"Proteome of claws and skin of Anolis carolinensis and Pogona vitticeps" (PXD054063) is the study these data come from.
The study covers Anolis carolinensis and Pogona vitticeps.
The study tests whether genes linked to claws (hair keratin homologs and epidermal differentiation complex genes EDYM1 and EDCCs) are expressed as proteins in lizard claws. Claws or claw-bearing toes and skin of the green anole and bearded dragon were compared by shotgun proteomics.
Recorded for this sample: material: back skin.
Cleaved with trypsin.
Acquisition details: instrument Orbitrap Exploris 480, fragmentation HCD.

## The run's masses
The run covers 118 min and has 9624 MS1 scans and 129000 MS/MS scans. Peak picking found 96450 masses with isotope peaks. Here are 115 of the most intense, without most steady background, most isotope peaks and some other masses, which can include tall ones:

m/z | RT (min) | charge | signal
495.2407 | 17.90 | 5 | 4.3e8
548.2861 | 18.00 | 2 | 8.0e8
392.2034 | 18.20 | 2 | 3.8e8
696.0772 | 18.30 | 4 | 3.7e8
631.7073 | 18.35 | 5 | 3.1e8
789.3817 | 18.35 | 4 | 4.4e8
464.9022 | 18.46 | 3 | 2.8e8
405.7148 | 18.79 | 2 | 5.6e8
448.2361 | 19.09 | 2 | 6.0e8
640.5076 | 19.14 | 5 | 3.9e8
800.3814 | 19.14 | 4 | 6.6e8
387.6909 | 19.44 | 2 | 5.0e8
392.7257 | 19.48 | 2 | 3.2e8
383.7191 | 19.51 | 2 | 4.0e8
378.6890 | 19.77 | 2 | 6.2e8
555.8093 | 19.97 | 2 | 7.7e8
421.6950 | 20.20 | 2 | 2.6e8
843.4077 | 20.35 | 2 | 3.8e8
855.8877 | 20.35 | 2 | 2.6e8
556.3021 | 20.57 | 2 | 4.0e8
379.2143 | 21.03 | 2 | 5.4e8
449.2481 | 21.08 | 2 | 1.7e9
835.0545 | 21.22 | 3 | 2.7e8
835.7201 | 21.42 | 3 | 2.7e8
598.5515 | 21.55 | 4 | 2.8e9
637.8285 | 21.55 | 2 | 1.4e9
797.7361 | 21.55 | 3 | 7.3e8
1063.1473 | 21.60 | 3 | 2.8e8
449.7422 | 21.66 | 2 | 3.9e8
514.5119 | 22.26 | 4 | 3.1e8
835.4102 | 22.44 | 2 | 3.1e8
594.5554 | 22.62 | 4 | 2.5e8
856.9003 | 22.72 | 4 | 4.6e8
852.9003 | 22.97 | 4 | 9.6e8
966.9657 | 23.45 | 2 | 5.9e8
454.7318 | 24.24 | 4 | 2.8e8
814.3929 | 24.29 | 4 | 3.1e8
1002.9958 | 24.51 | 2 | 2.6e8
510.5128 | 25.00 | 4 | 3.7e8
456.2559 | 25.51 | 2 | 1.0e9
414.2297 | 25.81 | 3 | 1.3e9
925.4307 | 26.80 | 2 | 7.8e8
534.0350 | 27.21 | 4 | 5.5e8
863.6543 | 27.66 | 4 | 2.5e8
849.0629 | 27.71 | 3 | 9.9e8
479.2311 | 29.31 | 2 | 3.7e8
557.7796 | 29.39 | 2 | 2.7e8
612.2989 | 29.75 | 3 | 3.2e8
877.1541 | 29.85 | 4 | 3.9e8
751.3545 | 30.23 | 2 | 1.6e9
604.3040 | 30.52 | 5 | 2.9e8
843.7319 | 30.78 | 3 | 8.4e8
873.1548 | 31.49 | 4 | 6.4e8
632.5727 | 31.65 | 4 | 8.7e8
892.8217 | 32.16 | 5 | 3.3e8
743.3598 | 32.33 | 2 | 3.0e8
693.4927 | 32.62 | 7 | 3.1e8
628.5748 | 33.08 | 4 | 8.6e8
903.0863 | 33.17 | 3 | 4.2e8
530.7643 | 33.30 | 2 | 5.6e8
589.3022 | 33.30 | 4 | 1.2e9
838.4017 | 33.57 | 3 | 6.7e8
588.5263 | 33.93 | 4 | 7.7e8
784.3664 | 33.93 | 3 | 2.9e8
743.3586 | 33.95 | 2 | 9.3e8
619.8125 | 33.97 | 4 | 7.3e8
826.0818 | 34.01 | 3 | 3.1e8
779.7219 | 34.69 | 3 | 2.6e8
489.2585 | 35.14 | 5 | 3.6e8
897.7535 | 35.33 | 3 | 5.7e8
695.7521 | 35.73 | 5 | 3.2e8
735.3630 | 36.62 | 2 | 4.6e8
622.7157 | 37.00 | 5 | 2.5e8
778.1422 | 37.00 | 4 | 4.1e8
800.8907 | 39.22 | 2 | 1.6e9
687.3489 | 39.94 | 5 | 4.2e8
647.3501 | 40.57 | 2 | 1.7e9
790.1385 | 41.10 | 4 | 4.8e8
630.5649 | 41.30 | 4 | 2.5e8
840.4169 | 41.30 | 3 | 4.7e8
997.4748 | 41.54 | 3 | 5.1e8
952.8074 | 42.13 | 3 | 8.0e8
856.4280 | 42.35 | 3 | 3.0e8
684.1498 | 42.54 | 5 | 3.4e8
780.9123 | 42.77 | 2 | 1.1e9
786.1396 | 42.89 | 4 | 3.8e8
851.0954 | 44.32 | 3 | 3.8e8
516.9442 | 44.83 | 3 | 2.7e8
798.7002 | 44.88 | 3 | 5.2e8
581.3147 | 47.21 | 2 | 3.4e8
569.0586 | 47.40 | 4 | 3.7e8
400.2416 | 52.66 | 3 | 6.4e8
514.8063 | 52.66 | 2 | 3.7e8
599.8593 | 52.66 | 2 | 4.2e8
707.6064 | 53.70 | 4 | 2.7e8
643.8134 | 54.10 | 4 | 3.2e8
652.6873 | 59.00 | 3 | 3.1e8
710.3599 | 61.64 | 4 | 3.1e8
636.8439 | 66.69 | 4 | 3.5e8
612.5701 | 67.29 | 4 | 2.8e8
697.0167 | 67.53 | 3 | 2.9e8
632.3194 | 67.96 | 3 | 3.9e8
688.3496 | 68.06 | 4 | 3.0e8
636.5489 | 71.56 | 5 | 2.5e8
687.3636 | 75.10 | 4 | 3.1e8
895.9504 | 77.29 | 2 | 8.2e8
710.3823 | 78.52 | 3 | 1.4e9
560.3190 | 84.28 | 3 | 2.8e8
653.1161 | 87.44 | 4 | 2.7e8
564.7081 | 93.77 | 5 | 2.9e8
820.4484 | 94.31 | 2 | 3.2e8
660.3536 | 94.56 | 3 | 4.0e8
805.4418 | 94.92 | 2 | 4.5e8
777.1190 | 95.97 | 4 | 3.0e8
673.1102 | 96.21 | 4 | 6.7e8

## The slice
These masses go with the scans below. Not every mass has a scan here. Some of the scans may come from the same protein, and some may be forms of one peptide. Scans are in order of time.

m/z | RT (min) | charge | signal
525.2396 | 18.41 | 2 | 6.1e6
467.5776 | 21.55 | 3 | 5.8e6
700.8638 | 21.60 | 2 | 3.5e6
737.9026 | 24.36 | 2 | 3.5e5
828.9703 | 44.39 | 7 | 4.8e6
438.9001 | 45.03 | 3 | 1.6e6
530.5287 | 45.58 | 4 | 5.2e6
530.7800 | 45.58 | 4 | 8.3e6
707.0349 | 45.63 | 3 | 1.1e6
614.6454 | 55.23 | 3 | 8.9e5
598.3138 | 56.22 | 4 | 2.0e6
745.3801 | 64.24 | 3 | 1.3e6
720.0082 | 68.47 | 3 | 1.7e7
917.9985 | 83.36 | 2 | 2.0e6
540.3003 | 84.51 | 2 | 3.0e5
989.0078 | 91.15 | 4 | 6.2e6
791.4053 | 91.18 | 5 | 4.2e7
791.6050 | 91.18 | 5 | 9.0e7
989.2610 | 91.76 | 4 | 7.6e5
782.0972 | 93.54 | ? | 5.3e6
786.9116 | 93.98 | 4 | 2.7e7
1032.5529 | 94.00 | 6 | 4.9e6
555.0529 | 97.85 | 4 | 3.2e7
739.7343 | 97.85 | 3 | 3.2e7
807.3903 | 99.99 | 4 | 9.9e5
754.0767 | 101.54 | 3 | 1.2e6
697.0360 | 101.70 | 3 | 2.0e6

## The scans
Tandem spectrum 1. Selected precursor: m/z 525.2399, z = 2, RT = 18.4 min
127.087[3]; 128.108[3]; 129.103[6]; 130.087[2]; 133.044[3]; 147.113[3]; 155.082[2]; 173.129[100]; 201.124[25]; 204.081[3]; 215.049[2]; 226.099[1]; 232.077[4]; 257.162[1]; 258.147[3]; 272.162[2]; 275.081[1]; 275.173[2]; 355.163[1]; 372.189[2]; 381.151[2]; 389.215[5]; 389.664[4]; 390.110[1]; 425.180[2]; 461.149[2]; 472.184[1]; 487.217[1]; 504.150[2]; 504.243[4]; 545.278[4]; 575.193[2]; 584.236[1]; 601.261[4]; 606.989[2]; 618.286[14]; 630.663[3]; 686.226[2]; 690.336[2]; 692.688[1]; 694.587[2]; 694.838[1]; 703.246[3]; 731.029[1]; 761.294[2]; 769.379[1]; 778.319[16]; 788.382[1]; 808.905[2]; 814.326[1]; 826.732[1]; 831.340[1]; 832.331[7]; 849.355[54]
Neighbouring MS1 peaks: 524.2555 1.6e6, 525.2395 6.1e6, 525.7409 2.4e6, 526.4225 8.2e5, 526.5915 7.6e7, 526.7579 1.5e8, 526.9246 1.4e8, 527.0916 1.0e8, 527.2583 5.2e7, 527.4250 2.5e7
What each peak is:
ion	m/z
y1-H2O+	129.103
y1-NH3+	130.087
imm. C(cam)	133.044
y1+	147.113
a2+	173.129
b2+	201.124
AC[Carbamidomethyl]-CO internal	204.081
AC[Carbamidomethyl] internal	232.077
y2-H2O+	257.162
y2-NH3+	258.147
b3+	272.162
C[Carbamidomethyl]N internal	275.081
y2+	275.173
y3-NH3+	372.189
y6-NH3++	381.151
y3+	389.215
y6++	389.664
C[Carbamidomethyl]ND internal	390.110
y7++	425.180
AC[Carbamidomethyl]ND internal	461.149
NDNQ internal	472.184
y4-NH3+	487.217
C[Carbamidomethyl]NDN internal	504.150
y4+	504.243
y5-NH3+	601.261
y5+	618.286
y6-NH3+	761.294
y6+	778.319
y7-H2O+	831.340
y7-NH3+	832.331
y7+	849.355
Matches: {"SIAC[Carbamidomethyl]NDNQK": "secure, 99%"}
Source protein: Collagen alpha-2(VI) chain isoform X1 (COL6A2, A0A6J0VF06)

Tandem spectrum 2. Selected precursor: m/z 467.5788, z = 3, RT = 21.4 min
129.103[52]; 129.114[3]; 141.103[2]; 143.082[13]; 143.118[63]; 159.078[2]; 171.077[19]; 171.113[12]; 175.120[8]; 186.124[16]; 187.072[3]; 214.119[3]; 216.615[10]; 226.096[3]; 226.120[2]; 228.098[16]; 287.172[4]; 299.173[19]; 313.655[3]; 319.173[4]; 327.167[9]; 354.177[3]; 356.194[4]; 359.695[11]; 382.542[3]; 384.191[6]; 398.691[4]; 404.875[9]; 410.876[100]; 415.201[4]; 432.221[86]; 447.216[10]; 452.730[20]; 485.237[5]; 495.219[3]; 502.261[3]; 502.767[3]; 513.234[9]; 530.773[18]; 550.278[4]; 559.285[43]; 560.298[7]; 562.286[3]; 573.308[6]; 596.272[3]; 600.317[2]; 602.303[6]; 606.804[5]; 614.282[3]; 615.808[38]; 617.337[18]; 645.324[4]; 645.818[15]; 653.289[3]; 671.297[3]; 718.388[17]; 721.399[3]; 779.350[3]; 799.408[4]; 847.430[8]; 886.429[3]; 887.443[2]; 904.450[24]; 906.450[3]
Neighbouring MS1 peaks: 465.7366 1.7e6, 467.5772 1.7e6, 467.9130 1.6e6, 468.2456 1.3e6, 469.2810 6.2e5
What each peak is:
ion	m/z
imm. R	129.114
P[Oxidation]G-CO internal	143.082
a2+	143.118
TG internal	159.078
P[Oxidation]G internal	171.077
b2+	171.113
y1+	175.120
GK internal	186.124
GE internal	187.072
GGV internal	214.119
y4++	216.615
P[Oxidation]GG internal	228.098
TGK internal	287.172
GKP[Oxidation] internal	299.173
y3+	319.173
P[Oxidation]GGV internal	327.167
GKP[Oxidation]G internal	356.194
y7++	359.695
P[Oxidation]GGVG internal	384.191
y13+++	410.876
y4+	432.221
y9++	452.730
y10++	502.261
y10++ 13C	502.767
P[Oxidation]GGVGE internal	513.234
y11++	530.773
y12-H2O++	550.278
y12++	559.285
y6-NH3+	600.317
y13-H2O++	606.804
y13++	615.808
y6+	617.337
y7+	718.388
y8+	847.430
y9+	904.450
Matches: {"GLP[Oxidation]GGVGETGKP[Oxidation]GSR": "favoured, 75%", "another sequence or form": "outside chance, 25%"}
Source protein: Collagen alpha-2(VI) chain isoform X1 (COL6A2, A0A6J0VF06), if the peptide is right

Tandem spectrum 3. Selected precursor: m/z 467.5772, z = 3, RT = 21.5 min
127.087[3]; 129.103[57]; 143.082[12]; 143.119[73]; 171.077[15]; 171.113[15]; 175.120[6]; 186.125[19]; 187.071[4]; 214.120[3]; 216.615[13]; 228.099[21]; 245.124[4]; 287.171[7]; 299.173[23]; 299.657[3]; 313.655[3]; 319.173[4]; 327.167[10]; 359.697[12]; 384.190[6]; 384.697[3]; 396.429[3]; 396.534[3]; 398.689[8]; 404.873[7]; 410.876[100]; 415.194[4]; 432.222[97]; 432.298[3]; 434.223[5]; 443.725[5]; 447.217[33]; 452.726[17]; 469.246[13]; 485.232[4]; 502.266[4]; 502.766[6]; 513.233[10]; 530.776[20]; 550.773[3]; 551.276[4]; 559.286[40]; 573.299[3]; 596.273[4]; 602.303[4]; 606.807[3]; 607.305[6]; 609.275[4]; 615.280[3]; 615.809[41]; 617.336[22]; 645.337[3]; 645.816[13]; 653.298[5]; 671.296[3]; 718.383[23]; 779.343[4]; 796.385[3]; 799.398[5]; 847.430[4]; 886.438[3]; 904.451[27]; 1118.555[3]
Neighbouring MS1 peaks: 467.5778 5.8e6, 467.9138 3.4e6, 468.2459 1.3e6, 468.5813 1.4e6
What each peak is:
ion	m/z
P[Oxidation]G-CO internal	143.082
a2+	143.119
P[Oxidation]G internal	171.077
b2+	171.113
y1+	175.120
GK internal	186.125
GE internal	187.071
GGV internal	214.120
y4++	216.615
P[Oxidation]GG internal	228.099
y2-NH3+	245.124
TGK internal	287.171
GKP[Oxidation] internal	299.173
y3+	319.173
P[Oxidation]GGV internal	327.167
y7++	359.697
P[Oxidation]GGVG internal	384.190
y13+++	410.876
y4-NH3+	415.194
y4+	432.222
y9-H2O++	443.725
y9++	452.726
y10++	502.266
P[Oxidation]GGVGE internal	513.233
y11++	530.776
y12-NH3++	550.773
y12-NH3++ 13C	551.276
y12++	559.286
y13-H2O++	606.807
y13++	615.809
y6+	617.336
y7+	718.383
y8+	847.430
y9-H2O+	886.438
y9+	904.451
Matches: {"GLP[Oxidation]GGVGETGKP[Oxidation]GSR": "probable, 90%"}
Source protein: Collagen alpha-2(VI) chain isoform X1 (COL6A2, A0A6J0VF06)

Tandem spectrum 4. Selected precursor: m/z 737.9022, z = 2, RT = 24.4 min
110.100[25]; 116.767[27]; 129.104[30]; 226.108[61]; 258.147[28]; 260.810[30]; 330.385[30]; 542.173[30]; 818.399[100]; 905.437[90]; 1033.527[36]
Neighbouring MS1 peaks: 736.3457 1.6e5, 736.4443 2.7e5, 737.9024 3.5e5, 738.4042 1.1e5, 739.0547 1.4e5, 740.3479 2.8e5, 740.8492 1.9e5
What each peak is:
ion	m/z
b3+	258.147
y8+	818.399
y9+	905.437
y10+	1033.527
Matches: {"LGSIAKSPTSETGAR": "probable, 90%"}
Source protein: Collagen alpha-2(VI) chain isoform X1 (COL6A2, A0A6J0VF06)

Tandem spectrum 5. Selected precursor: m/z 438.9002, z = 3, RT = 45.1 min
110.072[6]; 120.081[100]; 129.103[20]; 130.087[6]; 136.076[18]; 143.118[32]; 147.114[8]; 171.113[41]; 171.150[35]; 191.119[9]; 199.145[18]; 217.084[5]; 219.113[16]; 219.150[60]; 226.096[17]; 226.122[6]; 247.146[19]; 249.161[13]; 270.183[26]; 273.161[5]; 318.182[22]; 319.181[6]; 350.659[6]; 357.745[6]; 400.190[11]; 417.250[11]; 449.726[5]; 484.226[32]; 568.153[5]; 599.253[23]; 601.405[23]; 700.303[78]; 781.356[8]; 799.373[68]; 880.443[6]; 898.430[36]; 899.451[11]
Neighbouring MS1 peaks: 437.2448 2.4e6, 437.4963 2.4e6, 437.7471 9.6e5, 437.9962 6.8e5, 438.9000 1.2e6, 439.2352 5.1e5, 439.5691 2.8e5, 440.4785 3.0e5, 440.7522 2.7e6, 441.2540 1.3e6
What each peak is:
ion	m/z
imm. H	110.072
imm. F	120.081
AV-CO internal	143.118
AV internal	171.113
VV-CO internal	171.150
FA-CO internal	191.119
VV internal	199.145
TD internal	217.084
FA internal	219.113
a2+	219.150
b2+	247.146
AVV internal	270.183
b3+	318.182
y6++	350.659
y7++	400.190
b4+	417.250
y8++	449.726
y4+	484.226
y5+	599.253
y6+	700.303
y7-H2O+	781.356
y7+	799.373
y8-H2O+	880.443
y8+	898.430
Matches: {"VFAVVVTDGRHD": "secure, 99%"}
Source protein: Collagen alpha-2(VI) chain isoform X1 (COL6A2, A0A6J0VF06)

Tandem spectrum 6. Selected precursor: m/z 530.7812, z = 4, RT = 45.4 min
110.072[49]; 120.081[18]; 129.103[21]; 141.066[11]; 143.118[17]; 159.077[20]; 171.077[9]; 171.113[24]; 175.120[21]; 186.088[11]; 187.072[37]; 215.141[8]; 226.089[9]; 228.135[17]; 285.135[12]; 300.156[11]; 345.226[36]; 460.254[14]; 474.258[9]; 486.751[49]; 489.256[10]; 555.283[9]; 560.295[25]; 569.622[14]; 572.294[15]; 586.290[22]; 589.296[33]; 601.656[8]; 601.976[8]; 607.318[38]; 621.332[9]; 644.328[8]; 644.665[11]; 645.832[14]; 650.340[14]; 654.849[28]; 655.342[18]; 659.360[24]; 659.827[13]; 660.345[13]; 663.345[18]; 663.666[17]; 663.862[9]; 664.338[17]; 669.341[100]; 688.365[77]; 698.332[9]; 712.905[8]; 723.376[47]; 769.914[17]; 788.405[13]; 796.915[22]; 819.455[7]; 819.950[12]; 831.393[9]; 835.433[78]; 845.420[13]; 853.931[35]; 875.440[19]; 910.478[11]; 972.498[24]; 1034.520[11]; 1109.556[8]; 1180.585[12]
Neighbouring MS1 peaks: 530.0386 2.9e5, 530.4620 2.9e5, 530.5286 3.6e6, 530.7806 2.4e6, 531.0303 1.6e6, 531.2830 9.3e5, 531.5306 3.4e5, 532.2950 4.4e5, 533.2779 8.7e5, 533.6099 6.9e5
What each peak is:
ion	m/z
imm. H	110.072
imm. F	120.081
a2+	143.118
GE-CO internal	159.077
b2+	171.113
y1+	175.120
GE internal	187.072
LN internal	228.135
FH internal	285.135
b3+	300.156
y3+	345.226
y4+	460.254
HKAH internal	474.258
y8++	486.751
y9++	555.283
y14+++	569.622
y5+	589.296
y15+++	607.318
y11-H2O++	645.832
y16+++	650.340
y11++	654.849
y17+++	669.341
y6+	688.365
y12++	723.376
y13-NH3++	788.405
y13++	796.915
y7+	835.433
y14-NH3++	845.420
y14++	853.931
y15++	910.478
y8+	972.498
y9+	1109.556
y10+	1180.585
Matches: {"IGELNFHKAHHFVEDVAR via the M+1 peak": "secure, 99%"}
Source protein: Collagen alpha-2(VI) chain isoform X1 (COL6A2, A0A6J0VF06)

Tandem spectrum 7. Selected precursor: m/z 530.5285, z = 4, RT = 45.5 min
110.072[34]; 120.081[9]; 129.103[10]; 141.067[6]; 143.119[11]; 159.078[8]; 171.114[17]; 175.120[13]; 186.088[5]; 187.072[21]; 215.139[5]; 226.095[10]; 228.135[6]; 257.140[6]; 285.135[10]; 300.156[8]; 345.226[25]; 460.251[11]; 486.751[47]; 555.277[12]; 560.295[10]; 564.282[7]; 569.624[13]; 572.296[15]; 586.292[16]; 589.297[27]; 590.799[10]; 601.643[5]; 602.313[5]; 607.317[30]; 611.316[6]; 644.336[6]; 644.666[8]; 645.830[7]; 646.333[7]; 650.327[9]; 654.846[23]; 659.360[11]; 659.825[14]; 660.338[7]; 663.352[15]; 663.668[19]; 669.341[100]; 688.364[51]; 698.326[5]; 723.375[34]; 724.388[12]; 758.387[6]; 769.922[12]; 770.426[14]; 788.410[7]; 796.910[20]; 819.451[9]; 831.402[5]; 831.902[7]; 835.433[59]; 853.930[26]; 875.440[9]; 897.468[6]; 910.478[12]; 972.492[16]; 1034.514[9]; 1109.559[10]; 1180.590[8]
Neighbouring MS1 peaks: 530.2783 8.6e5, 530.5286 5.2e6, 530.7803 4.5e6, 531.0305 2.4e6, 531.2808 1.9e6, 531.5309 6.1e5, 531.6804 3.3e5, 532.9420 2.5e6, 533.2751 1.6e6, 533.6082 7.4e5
What each peak is:
ion	m/z
imm. H	110.072
imm. F	120.081
a2+	143.119
GE-CO internal	159.078
b2+	171.114
y1+	175.120
GE internal	187.072
LN internal	228.135
FH-CO internal	257.140
FH internal	285.135
b3+	300.156
y3+	345.226
y4+	460.251
y8++	486.751
y9++	555.277
y14+++	569.624
y5+	589.297
y10++	590.799
y15+++	607.317
y11-NH3++	646.333
y16+++	650.327
y11++	654.846
y17+++	669.341
y6+	688.364
y12++	723.375
y13++	796.910
y7+	835.433
y14++	853.930
y15++	910.478
y8+	972.492
y9+	1109.559
y10+	1180.590
Matches: {"IGELNFHKAHHFVEDVAR": "secure, 99%"}
Source protein: Collagen alpha-2(VI) chain isoform X1 (COL6A2, A0A6J0VF06)

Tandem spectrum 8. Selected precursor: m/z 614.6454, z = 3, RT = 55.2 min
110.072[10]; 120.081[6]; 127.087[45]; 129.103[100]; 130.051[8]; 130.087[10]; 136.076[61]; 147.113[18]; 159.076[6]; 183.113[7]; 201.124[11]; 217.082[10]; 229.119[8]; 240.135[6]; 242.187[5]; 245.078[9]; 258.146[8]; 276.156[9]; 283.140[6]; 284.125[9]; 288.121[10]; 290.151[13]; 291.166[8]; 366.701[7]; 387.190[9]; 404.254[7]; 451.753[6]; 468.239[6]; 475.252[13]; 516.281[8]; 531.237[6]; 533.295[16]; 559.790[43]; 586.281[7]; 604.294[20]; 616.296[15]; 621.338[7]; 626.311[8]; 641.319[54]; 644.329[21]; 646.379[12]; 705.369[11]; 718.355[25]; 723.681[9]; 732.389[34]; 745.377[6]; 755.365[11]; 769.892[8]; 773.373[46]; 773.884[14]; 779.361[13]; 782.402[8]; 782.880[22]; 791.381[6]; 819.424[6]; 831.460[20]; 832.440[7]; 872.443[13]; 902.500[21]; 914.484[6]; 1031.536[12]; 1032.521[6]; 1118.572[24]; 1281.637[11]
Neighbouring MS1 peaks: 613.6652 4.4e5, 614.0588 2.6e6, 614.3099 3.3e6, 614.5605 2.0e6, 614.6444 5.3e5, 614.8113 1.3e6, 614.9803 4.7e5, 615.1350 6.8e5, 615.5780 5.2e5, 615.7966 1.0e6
What each peak is:
ion	m/z
imm. Y	136.076
y5-H2O+	586.281
y5+	604.294
b6+	616.296
b7+	779.361
b14++	791.381
y7+	831.460
Matches: {"KDVDSAYMTKVDLDAK[Carbamyl]": "outside chance, 20%", "KDVDSAYMTK[Carbamyl]VDLDAK": "outside chance, 10%", "another sequence or form": "favoured, 70%"}
The doubt is over which residue is modified.
Source protein: IF rod domain-containing protein (LOC100560433, R4GA46, Anolis carolinensis), if the peptide is right

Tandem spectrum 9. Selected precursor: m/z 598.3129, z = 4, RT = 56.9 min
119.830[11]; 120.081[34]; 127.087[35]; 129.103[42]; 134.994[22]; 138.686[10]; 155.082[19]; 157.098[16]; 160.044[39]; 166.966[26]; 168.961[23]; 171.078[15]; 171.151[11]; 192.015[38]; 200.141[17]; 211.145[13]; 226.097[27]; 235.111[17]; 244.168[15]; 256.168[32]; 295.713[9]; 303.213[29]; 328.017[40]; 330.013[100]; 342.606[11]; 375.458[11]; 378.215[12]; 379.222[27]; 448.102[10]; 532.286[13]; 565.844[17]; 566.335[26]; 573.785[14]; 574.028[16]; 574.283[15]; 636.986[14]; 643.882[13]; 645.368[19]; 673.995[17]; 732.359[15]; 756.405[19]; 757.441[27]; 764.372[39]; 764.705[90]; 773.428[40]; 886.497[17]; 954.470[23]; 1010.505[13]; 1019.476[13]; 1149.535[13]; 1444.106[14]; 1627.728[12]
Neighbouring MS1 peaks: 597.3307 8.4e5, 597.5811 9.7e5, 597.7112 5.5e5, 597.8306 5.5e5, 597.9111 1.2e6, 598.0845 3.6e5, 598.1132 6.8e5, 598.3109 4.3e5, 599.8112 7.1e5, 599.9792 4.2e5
What each peak is:
ion	m/z
imm. F	120.081
a2+	129.103
b2+	157.098
b3+	256.168
y2+	303.213
y6-H2O++	378.215
y4+	532.286
y5+	645.368
y6-NH3+	756.405
y20+++	764.372
y20+++ 13C	764.705
y6+	773.428
y7+	886.497
y16++	954.470
Matches: {"VGVVQYSHEGTFEAIQLNDKR": "probable, 90%"}
Source protein: Collagen alpha-2(VI) chain isoform X1 (COL6A2, A0A6J0VF06)

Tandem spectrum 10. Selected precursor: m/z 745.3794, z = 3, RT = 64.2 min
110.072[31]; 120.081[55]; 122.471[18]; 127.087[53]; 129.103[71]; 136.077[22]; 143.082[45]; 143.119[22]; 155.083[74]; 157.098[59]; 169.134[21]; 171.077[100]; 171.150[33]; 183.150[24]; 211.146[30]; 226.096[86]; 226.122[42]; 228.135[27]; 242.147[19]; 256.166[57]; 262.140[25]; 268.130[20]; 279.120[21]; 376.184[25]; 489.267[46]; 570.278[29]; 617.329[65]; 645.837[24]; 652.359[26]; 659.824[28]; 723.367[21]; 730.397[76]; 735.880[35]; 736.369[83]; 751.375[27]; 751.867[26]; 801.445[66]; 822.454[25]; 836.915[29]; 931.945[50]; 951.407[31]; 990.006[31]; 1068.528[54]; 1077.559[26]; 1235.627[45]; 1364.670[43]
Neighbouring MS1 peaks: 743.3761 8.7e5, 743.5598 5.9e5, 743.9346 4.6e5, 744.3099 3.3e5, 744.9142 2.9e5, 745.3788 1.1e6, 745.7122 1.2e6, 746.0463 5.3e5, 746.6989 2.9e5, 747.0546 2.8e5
Compared with scan 9, the neutral mass is about 156.11 Da lighter. The peaks in common include that scan's b2+ and b3+. Moved by the same mass: scan 9's y4+ to 376.184 (y3+ here), y5+ to 489.267 (y4+ here), y6+ to 617.329 (y5+ here).
What each peak is:
ion	m/z
imm. H	110.072
imm. F	120.081
a2+	129.103
imm. Y	136.077
b2+	157.098
VQ internal	228.135
b3+	256.166
y2+	262.140
y3+	376.184
y4+	489.267
b11-H2O++	570.278
y5+	617.329
y13++	751.375
y7+	801.445
y16-NH3++	931.945
y9+	1077.559
y11+	1235.627
y12+	1364.670
Matches: {"VGVVQYSHEGTFEAIQLNDK": "secure, 99%"}
Source protein: Collagen alpha-2(VI) chain isoform X1 (COL6A2, A0A6J0VF06)

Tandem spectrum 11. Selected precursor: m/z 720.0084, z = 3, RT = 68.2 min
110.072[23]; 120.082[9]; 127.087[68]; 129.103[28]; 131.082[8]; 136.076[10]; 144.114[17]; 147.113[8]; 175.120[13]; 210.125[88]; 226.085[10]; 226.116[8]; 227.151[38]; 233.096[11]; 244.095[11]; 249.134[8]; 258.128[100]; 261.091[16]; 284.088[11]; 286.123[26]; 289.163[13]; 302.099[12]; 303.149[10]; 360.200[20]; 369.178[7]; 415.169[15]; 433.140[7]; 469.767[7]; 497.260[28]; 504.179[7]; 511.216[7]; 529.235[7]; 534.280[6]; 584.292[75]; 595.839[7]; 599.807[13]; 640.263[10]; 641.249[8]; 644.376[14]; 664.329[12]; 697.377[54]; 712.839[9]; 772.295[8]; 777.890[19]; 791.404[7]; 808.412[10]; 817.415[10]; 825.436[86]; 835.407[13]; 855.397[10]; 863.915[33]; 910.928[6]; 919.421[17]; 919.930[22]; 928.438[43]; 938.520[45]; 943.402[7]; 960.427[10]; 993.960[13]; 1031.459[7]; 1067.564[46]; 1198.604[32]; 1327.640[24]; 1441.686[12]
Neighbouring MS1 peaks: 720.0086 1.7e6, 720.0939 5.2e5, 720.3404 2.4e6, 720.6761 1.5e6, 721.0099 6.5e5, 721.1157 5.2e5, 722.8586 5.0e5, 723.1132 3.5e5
What each peak is:
ion	m/z
imm. H	110.072
y1-H2O+	129.103
imm. Y	136.076
y1+	147.113
y9++	469.767
y10++	534.280
y11++	599.807
y12++	664.329
y13-NH3++	712.839
y9+	938.520
b7-NH3+	943.402
b7+	960.427
y10+	1067.564
y11+	1198.604
y12+	1327.640
y13+	1441.686
Matches: {"RWPYNNEMENALEHGLGK": "outside chance, 35%", "another sequence or form": "favoured, 65%"}
Source protein: Urokinase-type plasminogen activator (PLAU, A0A6J0TIQ5), if the peptide is right

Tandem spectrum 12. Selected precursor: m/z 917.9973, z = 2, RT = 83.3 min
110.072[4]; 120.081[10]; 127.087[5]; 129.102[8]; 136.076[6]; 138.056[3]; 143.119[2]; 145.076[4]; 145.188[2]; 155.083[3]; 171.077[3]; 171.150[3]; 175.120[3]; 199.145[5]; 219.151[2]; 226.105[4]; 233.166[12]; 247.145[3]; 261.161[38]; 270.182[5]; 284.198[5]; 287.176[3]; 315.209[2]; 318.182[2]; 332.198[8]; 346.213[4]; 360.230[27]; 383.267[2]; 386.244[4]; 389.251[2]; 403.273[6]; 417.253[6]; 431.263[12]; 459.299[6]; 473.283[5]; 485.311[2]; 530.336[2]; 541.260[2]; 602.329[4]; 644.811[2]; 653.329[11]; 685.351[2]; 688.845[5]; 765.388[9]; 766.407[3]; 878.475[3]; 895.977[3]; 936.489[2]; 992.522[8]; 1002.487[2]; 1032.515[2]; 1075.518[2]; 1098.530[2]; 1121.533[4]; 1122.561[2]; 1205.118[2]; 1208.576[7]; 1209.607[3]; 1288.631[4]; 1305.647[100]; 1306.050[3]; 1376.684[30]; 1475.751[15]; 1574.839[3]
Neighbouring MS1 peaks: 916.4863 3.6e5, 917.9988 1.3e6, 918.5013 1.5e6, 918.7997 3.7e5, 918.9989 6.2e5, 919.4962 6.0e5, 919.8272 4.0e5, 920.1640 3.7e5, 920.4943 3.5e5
What each peak is:
ion	m/z
imm. F	120.081
imm. Y	136.076
VV-CO internal	171.150
y1+	175.120
VV internal	199.145
FV-CO internal	219.151
a2+	233.166
FV internal	247.145
b2+	261.161
VVA internal	270.182
FVV internal	346.213
b3+	360.230
FVVA internal	417.253
b4+	459.299
y4+	473.283
b5+	530.336
PSENI internal	541.260
y5+	602.329
y11-NH3++	644.811
y11++	653.329
y12++	688.845
y6+	765.388
y7+	878.475
y8+	992.522
y11-NH3+	1288.631
y11+	1305.647
y12+	1376.684
y13+	1475.751
y14+	1574.839
Matches: {"LFVVAPSENIYEQGLR": "secure, 99%"}
Source protein: Collagen alpha-2(VI) chain isoform X1 (COL6A2, A0A6J0VF06)

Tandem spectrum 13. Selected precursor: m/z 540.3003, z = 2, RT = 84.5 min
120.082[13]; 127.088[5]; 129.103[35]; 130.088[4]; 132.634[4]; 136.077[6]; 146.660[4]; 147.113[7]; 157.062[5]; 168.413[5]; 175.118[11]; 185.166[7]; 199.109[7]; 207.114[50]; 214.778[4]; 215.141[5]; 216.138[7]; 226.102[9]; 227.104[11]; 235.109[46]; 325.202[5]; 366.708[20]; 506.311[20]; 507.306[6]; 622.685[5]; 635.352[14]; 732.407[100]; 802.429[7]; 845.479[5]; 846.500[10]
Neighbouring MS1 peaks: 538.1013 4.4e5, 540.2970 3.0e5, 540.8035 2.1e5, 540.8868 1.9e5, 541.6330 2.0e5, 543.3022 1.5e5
What each peak is:
ion	m/z
imm. F	120.082
y1+	175.118
PE-CO internal	199.109
a2+	207.114
PE internal	227.104
b2+	235.109
y6++	366.708
y4+	506.311
y5+	635.352
y6+	732.407
Matches: {"SFIPEFIAR": "secure, 99%"}
Source protein: Collagen alpha-2(VI) chain isoform X1 (COL6A2, A0A6J0VF06)

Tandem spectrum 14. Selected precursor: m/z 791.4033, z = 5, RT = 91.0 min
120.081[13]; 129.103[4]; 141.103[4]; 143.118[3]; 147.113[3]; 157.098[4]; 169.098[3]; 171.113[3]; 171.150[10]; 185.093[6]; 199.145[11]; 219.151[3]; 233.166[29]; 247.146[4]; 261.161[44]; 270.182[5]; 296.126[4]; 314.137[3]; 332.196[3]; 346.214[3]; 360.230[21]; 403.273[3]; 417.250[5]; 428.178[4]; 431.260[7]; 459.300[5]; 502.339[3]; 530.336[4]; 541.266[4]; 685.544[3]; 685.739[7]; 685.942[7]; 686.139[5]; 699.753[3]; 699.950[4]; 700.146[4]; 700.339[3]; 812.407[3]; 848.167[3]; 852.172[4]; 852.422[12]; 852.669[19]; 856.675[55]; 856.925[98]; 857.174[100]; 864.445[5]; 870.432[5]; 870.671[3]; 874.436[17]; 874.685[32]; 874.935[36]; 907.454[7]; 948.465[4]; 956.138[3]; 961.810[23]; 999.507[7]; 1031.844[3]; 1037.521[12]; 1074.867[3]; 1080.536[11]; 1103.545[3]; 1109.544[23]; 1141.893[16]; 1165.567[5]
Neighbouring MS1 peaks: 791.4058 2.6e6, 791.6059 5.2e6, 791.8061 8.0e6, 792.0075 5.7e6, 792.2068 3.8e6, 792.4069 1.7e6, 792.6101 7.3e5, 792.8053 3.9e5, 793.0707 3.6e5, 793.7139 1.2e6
Against scan 12, the neutral mass is about 2118.00 Da heavier. Shared peaks include that scan's b2+, b3+, b4+ and b5+.
What each peak is:
ion	m/z
imm. F	120.081
y1-H2O+	129.103
y1+	147.113
a2+	233.166
b2+	261.161
VVA internal	270.182
PSE-H2O internal	296.126
PSE internal	314.137
FVV internal	346.214
b3+	360.230
FVVA internal	417.250
PSEN internal	428.178
b4+	459.300
a5+	502.339
b5+	530.336
PSENI internal	541.266
y22+++	864.445
y23+++	907.454
y24+++	961.810
y25+++	999.507
y26+++	1037.521
y27+++	1080.536
y28+++	1109.544
y29+++	1141.893
y30+++	1165.567
Matches: {"LFVVAPSENIYEQGLREIANSPHELYRNNYSTTK": "probable, 90%"}
Source protein: Collagen alpha-2(VI) chain isoform X1 (COL6A2, A0A6J0VF06)

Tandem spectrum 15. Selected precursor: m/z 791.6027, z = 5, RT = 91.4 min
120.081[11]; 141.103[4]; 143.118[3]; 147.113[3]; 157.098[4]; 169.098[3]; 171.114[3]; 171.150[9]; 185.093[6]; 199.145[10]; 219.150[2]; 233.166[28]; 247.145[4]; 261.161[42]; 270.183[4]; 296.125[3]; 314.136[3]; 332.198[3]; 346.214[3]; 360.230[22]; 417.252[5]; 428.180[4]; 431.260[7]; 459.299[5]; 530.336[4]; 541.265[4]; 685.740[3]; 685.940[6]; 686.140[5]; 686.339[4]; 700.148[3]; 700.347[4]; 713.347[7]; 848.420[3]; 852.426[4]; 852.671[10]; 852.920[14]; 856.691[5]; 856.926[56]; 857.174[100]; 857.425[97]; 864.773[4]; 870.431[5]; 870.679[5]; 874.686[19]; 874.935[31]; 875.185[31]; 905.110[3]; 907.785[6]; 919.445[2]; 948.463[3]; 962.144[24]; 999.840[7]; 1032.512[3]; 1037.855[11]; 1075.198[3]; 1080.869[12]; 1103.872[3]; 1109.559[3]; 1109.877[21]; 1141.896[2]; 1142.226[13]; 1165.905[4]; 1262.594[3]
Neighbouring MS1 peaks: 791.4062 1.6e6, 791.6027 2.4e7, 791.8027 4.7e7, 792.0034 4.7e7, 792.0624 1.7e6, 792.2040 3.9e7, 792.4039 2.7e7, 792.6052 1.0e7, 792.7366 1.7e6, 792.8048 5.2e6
What each peak is:
ion	m/z
imm. F	120.081
y1+	147.113
a2+	233.166
b2+	261.161
VVA internal	270.183
PSE-H2O internal	296.125
PSE internal	314.136
FVV internal	346.214
b3+	360.230
FVVA internal	417.252
PSEN internal	428.180
b4+	459.299
b5+	530.336
PSENI internal	541.265
y11-H2O++	686.339
y6+	713.347
y22+++	864.773
y23+++	907.785
y16++	948.463
y24+++	962.144
y25+++	999.840
y26+++	1037.855
y27+++	1080.869
y28+++	1109.877
y29+++	1142.226
y30+++	1165.905
Matches: {"LFVVAPSENIYEQGLREIANSPHELYRN[Deamidated]NYSTTK": "uncertain, 40%", "LFVVAPSENIYEQGLREIAN[Deamidated]SPHELYRNNYSTTK": "outside chance, 20%", "LFVVAPSENIYEQGLREIANSPHELYRNN[Deamidated]YSTTK": "outside chance, 10%", "LFVVAPSEN[Deamidated]IYEQGLREIANSPHELYRNNYSTTK": "outside chance, 10%", "another sequence or form": "outside chance, 20%"}
The doubt is over which residue is modified.
Source protein: Collagen alpha-2(VI) chain isoform X1 (COL6A2, A0A6J0VF06), if the peptide is right

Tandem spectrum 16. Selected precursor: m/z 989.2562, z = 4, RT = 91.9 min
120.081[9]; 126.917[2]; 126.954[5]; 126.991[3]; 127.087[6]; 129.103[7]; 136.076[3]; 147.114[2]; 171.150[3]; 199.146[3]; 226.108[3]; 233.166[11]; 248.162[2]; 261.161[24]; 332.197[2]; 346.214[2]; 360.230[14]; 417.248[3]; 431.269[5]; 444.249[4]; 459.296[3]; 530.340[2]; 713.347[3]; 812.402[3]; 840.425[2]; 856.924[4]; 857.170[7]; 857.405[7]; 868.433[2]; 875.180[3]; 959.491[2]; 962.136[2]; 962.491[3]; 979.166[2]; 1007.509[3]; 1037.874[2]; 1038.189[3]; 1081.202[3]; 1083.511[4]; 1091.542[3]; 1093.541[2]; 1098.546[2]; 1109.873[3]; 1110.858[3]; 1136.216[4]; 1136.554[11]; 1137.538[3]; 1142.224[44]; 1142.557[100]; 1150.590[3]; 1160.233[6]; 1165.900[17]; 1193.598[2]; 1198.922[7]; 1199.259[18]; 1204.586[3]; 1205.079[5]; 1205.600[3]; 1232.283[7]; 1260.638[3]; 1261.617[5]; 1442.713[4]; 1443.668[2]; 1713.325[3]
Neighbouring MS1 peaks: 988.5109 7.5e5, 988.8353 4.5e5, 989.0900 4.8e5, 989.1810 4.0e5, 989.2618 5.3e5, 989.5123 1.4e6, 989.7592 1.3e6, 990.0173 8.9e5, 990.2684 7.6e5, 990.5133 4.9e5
Against scan 14, this peptide measures about 1.02 Da heavier. The peaks in common include scan 14's b2+, b3+, b4+, b5+ and y1+. Moved by the same mass, divided by the ion's charge: that scan's y24+++ to 962.136, y28+++ to 1109.873, y29+++ to 1142.224, y30+++ to 1165.900.
What each peak is:
ion	m/z
imm. F	120.081
y1-H2O+	129.103
imm. Y	136.076
y1+	147.114
a2+	233.166
y2+	248.162
b2+	261.161
FVV internal	346.214
b3+	360.230
FVVA internal	417.248
b4+	459.296
b5+	530.340
y6+	713.347
y13++	812.402
y24+++	962.136
b28+++	1081.202
y28+++	1109.873
y29+++	1142.224
y29+++ 13C	1142.557
y30+++	1165.900
y31+++	1198.922
y31+++ 13C	1199.259
y10+	1260.638
y24++	1442.713
Matches: {"LFVVAPSENIYEQGLREIANSPHELYRN[Deamidated]NYSTTK": "favoured, 70%", "LFVVAPSENIYEQGLREIANSPHELYRNN[Deamidated]YSTTK": "outside chance, 10%", "LFVVAPSENIYEQGLREIANSPHELYRNNYSTTK via the M+1 peak": "outside chance, 5%", "another sequence or form": "outside chance, 15%"}
Source protein: Collagen alpha-2(VI) chain isoform X1 (COL6A2, A0A6J0VF06)

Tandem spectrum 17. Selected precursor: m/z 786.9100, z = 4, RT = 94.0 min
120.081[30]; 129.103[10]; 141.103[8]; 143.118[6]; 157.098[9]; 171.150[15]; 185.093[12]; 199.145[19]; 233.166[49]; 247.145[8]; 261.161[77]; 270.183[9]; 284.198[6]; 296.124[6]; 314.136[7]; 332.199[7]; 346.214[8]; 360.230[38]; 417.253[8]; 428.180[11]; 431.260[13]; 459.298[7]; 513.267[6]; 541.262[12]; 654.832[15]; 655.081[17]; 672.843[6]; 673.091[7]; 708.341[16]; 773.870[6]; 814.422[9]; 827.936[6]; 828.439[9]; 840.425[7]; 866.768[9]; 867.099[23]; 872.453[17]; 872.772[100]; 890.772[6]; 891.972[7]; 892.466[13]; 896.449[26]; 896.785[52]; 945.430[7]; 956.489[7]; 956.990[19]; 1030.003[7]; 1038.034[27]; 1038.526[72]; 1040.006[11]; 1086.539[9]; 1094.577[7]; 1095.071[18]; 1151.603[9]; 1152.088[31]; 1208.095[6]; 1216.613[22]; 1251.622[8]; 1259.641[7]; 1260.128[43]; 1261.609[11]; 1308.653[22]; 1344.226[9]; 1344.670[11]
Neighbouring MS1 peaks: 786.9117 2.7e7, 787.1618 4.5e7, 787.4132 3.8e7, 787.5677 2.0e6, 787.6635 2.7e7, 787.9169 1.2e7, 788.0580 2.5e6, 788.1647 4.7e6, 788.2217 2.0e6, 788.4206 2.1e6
Relative to scan 14, this peptide measures about 808.37 Da lighter. Recurring here: that scan's b2+, b3+ and b4+. Moved by the same mass, divided by the ion's charge: that scan's y29+++ to 872.453 (y22+++ here).
What each peak is:
ion	m/z
imm. F	120.081
a2+	233.166
b2+	261.161
VVA internal	270.183
PSE-H2O internal	296.124
PSE internal	314.136
FVV internal	346.214
b3+	360.230
FVVA internal	417.253
PSEN internal	428.180
b4+	459.298
PSENI internal	541.262
y6+	814.422
y14++	827.936
y14++ 13C	828.439
y22+++	872.453
y15++	891.972
y15++ 13C	892.466
y16++	956.489
y17++	1038.034
y9+	1086.539
y18++	1094.577
y18++ 13C	1095.071
y19++	1151.603
b11-NH3+	1216.613
y21++	1259.641
b12-H2O+	1344.670
Matches: {"LFVVAPSENIYEQGLREIANSPHELYR": "probable, 90%"}
Source protein: Collagen alpha-2(VI) chain isoform X1 (COL6A2, A0A6J0VF06)

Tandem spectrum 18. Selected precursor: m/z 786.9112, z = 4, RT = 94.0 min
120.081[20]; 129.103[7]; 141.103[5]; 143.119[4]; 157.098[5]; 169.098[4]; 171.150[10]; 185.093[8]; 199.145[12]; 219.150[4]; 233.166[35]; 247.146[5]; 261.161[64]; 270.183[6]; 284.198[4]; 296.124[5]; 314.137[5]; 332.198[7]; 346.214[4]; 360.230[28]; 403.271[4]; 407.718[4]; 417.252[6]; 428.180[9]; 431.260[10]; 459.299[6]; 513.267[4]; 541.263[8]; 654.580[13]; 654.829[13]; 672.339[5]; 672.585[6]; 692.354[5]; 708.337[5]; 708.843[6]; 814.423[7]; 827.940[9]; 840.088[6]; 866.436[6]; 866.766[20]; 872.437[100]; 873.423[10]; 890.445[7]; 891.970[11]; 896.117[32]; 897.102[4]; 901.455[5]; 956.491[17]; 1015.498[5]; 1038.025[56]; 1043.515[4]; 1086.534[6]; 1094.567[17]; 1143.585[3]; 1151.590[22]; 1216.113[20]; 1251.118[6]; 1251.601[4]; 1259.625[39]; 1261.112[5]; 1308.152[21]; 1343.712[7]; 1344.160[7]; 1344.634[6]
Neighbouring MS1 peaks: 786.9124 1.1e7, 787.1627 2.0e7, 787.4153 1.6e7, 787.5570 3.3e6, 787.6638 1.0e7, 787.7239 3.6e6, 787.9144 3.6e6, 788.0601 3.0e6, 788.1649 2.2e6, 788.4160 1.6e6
Same precursor as scan 17 and at about the same time. Shared peaks include that scan's y14++, y15++, y16++, y17++, y18++, y19++, y21++ and y22+++.
What each peak is:
ion	m/z
imm. F	120.081
AP-CO internal	141.103
PS-CO internal	157.098
AP internal	169.098
VV-CO internal	171.150
PS internal	185.093
VV internal	199.145
FV-CO internal	219.150
a2+	233.166
FV internal	247.146
b2+	261.161
VVA internal	270.183
PSE-H2O internal	296.124
PSE internal	314.137
FVV internal	346.214
b3+	360.230
y6++	407.718
FVVA internal	417.252
PSEN internal	428.180
b4+	459.299
PSENI internal	541.263
y17+++	692.354
y6+	814.423
y14++	827.940
y21+++	840.088
y22+++	872.437
y15++	891.970
y23+++	896.117
y7+	901.455
y16++	956.491
y8+	1015.498
y17++	1038.025
y9+	1086.534
y18++	1094.567
y19++	1151.590
y20++	1216.113
y21-NH3++	1251.118
y21++	1259.625
y22++	1308.152
Matches: {"LFVVAPSENIYEQGLREIANSPHELYR": "secure, 99%"}
Source protein: Collagen alpha-2(VI) chain isoform X1 (COL6A2, A0A6J0VF06)

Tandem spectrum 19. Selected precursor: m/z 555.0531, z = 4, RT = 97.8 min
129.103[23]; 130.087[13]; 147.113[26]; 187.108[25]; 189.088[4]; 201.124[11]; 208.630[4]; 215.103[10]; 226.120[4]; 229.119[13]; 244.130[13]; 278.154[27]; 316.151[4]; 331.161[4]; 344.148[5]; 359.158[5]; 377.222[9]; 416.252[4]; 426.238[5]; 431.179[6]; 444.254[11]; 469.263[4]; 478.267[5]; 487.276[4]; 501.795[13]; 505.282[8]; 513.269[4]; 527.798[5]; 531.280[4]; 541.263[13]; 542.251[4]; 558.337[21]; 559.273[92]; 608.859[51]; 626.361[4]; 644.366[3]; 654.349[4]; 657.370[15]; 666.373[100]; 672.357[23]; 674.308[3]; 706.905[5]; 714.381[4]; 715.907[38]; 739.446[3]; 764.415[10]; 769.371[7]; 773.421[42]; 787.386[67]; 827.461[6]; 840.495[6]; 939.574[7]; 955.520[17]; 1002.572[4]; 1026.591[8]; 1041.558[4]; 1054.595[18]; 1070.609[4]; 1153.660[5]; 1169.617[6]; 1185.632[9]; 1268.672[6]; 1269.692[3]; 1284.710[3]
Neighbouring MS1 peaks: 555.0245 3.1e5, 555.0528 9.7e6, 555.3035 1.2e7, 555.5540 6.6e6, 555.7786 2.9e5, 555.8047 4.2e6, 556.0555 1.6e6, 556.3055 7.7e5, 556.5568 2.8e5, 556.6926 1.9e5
What each peak is:
ion	m/z
y1-H2O+	129.103
y1-NH3+	130.087
y1+	147.113
DV-CO internal	187.108
SI internal	201.124
DV internal	215.103
b2-H2O+	226.120
ID internal	229.119
b2+	244.130
y2+	278.154
DSI internal	316.151
b3+	331.161
DID internal	344.148
y3+	377.222
b4-H2O+	426.238
DSID internal	431.179
y8++	501.795
y4+	505.282
a5+	531.280
b5-H2O+	541.263
b5-NH3+	542.251
y9++	558.337
b5+	559.273
y10++	608.859
a6+	644.366
b6-H2O+	654.349
y11-H2O++	657.370
y11++	666.373
b6+	672.357
y12-H2O++	706.905
y12++	715.907
y13-H2O++	764.415
b7-H2O+	769.371
y13++	773.421
b7+	787.386
y8+	1002.572
Matches: {"KDSIDIDVDTIDRIIQVMK": "secure, 99%"}
Source protein: Collagen alpha-2(VI) chain isoform X1 (COL6A2, A0A6J0VF06)

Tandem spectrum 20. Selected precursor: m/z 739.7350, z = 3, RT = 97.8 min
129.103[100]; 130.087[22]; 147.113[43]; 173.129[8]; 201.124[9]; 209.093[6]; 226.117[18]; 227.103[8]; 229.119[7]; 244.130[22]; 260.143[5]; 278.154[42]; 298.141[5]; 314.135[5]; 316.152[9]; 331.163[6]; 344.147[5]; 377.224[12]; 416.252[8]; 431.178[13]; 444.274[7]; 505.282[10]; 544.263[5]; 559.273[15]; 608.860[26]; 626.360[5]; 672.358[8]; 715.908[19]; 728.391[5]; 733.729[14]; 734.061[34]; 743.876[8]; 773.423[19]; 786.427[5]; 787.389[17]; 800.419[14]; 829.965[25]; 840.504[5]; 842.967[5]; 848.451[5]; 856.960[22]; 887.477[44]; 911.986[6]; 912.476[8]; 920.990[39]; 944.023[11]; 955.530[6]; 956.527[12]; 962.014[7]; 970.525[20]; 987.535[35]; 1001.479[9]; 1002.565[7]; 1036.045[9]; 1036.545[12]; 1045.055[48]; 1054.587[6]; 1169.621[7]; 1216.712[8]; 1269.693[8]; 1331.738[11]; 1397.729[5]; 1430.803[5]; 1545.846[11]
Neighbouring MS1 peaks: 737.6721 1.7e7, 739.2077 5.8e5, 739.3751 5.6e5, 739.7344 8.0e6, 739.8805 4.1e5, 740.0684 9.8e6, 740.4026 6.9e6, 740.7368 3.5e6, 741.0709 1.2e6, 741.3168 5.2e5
Same neutral mass as scan 19, at another charge and at about the same time. The peaks in common include scan 19's b7+, y1+, y2+, y3+, y4+, y10++, y12++ and y13++.
What each peak is:
ion	m/z
y1-H2O+	129.103
y1-NH3+	130.087
y1+	147.113
SI-CO internal	173.129
SI internal	201.124
b2-H2O+	226.117
b2-NH3+	227.103
ID internal	229.119
b2+	244.130
y2-H2O+	260.143
y2+	278.154
DSI-H2O internal	298.141
b3-NH3+	314.135
DSI internal	316.152
b3+	331.163
DID internal	344.147
y3+	377.224
DSID internal	431.178
y4+	505.282
b5+	559.273
y10++	608.860
b6+	672.358
y12++	715.908
parent-H2O+++	733.729
parent-NH3+++	734.061
b13++	743.876
y13++	773.423
b7+	787.389
b14++	800.419
y14++	829.965
b15-NH3++	848.451
b15++	856.960
y15++	887.477
b16-H2O++	911.986
b16-NH3++	912.476
b16++	920.990
y16++	944.023
b17-NH3++	962.014
b17++	970.525
y17++	987.535
b9+	1001.479
b18++	1036.045
y18-NH3++	1036.545
y18++	1045.055
y10+	1216.712
y11+	1331.738
y12+	1430.803
y13+	1545.846
Matches: {"KDSIDIDVDTIDRIIQVMK": "secure, 99%"}
Source protein: Collagen alpha-2(VI) chain isoform X1 (COL6A2, A0A6J0VF06)

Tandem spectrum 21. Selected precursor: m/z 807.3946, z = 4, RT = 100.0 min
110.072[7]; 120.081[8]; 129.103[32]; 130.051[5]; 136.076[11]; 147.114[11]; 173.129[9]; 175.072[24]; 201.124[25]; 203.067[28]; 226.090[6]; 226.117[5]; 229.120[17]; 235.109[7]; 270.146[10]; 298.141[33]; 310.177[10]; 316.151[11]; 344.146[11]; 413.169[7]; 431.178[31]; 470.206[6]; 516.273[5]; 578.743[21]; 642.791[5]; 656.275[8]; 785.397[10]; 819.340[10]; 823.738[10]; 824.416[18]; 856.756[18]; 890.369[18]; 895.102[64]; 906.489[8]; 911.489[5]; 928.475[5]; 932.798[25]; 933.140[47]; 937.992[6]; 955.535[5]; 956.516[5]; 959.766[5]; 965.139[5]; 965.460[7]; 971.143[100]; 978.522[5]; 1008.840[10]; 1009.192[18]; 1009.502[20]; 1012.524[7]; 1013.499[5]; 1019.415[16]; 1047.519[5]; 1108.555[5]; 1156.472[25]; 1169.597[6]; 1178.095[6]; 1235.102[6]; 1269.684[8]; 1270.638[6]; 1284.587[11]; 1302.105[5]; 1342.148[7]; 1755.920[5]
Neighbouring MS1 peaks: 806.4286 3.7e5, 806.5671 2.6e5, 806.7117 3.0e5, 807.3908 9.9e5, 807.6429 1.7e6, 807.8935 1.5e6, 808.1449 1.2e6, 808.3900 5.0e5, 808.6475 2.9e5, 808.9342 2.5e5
What each peak is:
ion	m/z
imm. H	110.072
y1-H2O+	129.103
imm. Y	136.076
y1+	147.114
SI-CO internal	173.129
a2+	175.072
SI internal	201.124
b2+	203.067
ID internal	229.120
AY internal	235.109
b3-H2O+	298.141
y2+	310.177
b3+	316.151
DID internal	344.146
b4-H2O+	413.169
b4+	431.178
y3+	470.206
y9++	578.743
y10++	642.791
y5+	656.275
y19+++	785.397
y6+	819.340
y20+++	823.738
y21+++	856.756
y7+	890.369
y22+++	895.102
b16++	906.489
y23+++	932.798
y23+++ 13C	933.140
y24+++	971.143
y25+++	1008.840
y8+	1019.415
y9+	1156.472
y20++	1235.102
y10+	1284.587
y22++	1342.148
Matches: {"DSIDIDVDTIDRIIQVMKHEAYGEC[Carbamidomethyl]YK": "secure, 99%"}
Source protein: Collagen alpha-2(VI) chain isoform X1 (COL6A2, A0A6J0VF06)

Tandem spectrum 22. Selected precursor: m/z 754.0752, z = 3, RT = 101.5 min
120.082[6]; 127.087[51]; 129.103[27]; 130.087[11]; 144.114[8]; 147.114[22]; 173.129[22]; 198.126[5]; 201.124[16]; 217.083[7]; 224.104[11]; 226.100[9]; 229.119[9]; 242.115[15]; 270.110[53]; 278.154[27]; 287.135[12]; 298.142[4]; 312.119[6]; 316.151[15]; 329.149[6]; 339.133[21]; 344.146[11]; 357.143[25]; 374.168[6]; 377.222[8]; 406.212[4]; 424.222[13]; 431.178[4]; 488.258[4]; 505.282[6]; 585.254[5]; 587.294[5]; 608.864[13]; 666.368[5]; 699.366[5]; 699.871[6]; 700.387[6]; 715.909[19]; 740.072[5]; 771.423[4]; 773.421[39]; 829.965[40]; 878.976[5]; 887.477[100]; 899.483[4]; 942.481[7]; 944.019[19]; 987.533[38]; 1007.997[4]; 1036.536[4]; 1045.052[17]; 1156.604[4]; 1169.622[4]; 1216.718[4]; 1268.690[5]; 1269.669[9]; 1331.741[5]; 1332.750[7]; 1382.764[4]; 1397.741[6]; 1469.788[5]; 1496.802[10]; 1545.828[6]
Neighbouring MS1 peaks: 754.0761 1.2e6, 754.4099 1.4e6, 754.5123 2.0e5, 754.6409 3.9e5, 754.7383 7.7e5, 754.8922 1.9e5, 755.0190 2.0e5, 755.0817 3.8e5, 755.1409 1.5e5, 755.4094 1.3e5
Relative to scan 19, the neutral mass is about 43.02 Da heavier. Recurring here: scan 19's y1+, y2+, y3+, y4+, y10++, y11++, y12++ and y13++.
What each peak is:
ion	m/z
y1-H2O+	129.103
y1-NH3+	130.087
a1+	144.114
y1+	147.114
SI-CO internal	173.129
SI internal	201.124
DT internal	217.083
ID internal	229.119
b2-NH3+	270.110
y2+	278.154
b2+	287.135
DSI-H2O internal	298.142
DSI internal	316.151
DID internal	344.146
b3-NH3+	357.143
b3+	374.168
y3+	377.222
DSID internal	431.178
y4-NH3+	488.258
y4+	505.282
b5-NH3+	585.254
y10++	608.864
y11++	666.368
y12++	715.909
y13++	773.421
y14++	829.965
y15++	887.477
b16++	942.481
y16++	944.019
y17++	987.533
y18-NH3++	1036.536
y18++	1045.052
y10+	1216.718
y11+	1331.741
y11+ 13C	1332.750
y13+	1545.828
Matches: {"K[Carbamyl]DSIDIDVDTIDRIIQVMK": "probable, 90%"}
Source protein: Collagen alpha-2(VI) chain isoform X1 (COL6A2, A0A6J0VF06)

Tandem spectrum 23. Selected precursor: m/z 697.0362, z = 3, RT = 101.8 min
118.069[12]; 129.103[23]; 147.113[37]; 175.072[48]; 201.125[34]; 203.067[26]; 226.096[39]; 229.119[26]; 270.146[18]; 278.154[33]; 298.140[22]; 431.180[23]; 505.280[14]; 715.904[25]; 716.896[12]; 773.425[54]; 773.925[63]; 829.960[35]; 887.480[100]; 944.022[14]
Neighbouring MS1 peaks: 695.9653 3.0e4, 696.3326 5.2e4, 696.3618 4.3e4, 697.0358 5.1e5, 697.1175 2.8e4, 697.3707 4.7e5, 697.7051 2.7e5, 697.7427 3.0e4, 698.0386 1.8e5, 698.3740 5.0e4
Against scan 20, the neutral mass is about 128.10 Da lighter. The peaks in common include that scan's y1+, y2+, y4+, y12++, y13++, y14++, y15++ and y16++. Moved by the same mass: scan 20's b3+ to 203.067 (b2+ here), b5+ to 431.180 (b4+ here).
What each peak is:
ion	m/z
y1-H2O+	129.103
y1+	147.113
a2+	175.072
SI internal	201.125
b2+	203.067
ID internal	229.119
y2+	278.154
b3-H2O+	298.140
b4+	431.180
y4+	505.280
y12++	715.904
y13++	773.425
y13++ 13C	773.925
y14++	829.960
y15++	887.480
y16++	944.022
Matches: {"DSIDIDVDTIDRIIQVMK": "probable, 90%"}
Source protein: Collagen alpha-2(VI) chain isoform X1 (COL6A2, A0A6J0VF06)

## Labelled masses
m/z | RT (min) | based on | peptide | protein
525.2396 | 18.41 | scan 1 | SIAC[Carbamidomethyl]NDNQK | COL6A2
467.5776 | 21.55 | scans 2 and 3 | GLP[Oxidation]GGVGETGKP[Oxidation]GSR | COL6A2
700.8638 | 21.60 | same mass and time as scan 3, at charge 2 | GLP[Oxidation]GGVGETGKP[Oxidation]GSR | COL6A2
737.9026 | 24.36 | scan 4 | LGSIAKSPTSETGAR | COL6A2
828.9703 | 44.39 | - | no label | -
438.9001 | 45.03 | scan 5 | VFAVVVTDGRHD | COL6A2
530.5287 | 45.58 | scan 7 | IGELNFHKAHHFVEDVAR | COL6A2
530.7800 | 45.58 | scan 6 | IGELNFHKAHHFVEDVAR via the M+1 peak | COL6A2
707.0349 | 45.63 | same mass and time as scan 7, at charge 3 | IGELNFHKAHHFVEDVAR | COL6A2
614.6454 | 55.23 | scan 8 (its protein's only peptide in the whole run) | KDVDSAYMTKVDLDAK[Carbamyl] (only a guess) | IF rod domain-containing protein (R4GA46), if the peptide is right (rests on one peptide)
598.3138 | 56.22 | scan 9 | VGVVQYSHEGTFEAIQLNDKR | COL6A2
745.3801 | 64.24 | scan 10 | VGVVQYSHEGTFEAIQLNDK | COL6A2
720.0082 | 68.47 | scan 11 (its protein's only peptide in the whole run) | RWPYNNEMENALEHGLGK (only a guess) | PLAU, if the peptide is right (rests on one peptide)
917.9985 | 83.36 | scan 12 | LFVVAPSENIYEQGLR | COL6A2
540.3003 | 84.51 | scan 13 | SFIPEFIAR | COL6A2
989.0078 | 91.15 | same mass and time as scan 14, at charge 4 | LFVVAPSENIYEQGLREIANSPHELYRNNYSTTK | COL6A2
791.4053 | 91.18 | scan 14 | LFVVAPSENIYEQGLREIANSPHELYRNNYSTTK | COL6A2
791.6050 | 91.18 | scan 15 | LFVVAPSENIYEQGLREIANSPHELYRN[Deamidated]NYSTTK (only a guess) | COL6A2, if the peptide is right
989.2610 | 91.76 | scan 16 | LFVVAPSENIYEQGLREIANSPHELYRN[Deamidated]NYSTTK (modification uncertain) | COL6A2
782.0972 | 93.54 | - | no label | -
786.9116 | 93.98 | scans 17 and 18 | LFVVAPSENIYEQGLREIANSPHELYR | COL6A2
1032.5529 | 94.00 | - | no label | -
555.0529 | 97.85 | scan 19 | KDSIDIDVDTIDRIIQVMK | COL6A2
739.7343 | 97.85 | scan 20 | KDSIDIDVDTIDRIIQVMK | COL6A2
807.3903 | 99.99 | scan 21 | DSIDIDVDTIDRIIQVMKHEAYGEC[Carbamidomethyl]YK | COL6A2
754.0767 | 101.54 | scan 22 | K[Carbamyl]DSIDIDVDTIDRIIQVMK | COL6A2
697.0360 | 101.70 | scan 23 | DSIDIDVDTIDRIIQVMK | COL6A2

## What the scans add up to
- Scans 1, 3, 4, 5, 6, 7, 9, 10, 12, 13, 14, 16, 17, 18, 19, 20, 21, 22 and 23: 14 peptides of Collagen alpha-2(VI) chain isoform X1 (COL6A2, A0A6J0VF06). These scans cover residues 69-77, 183-244, 471-485, 641-676, 721-732, 770-778 and 840-857 of its 1018 residues. Scans 2 and 15 may belong here too.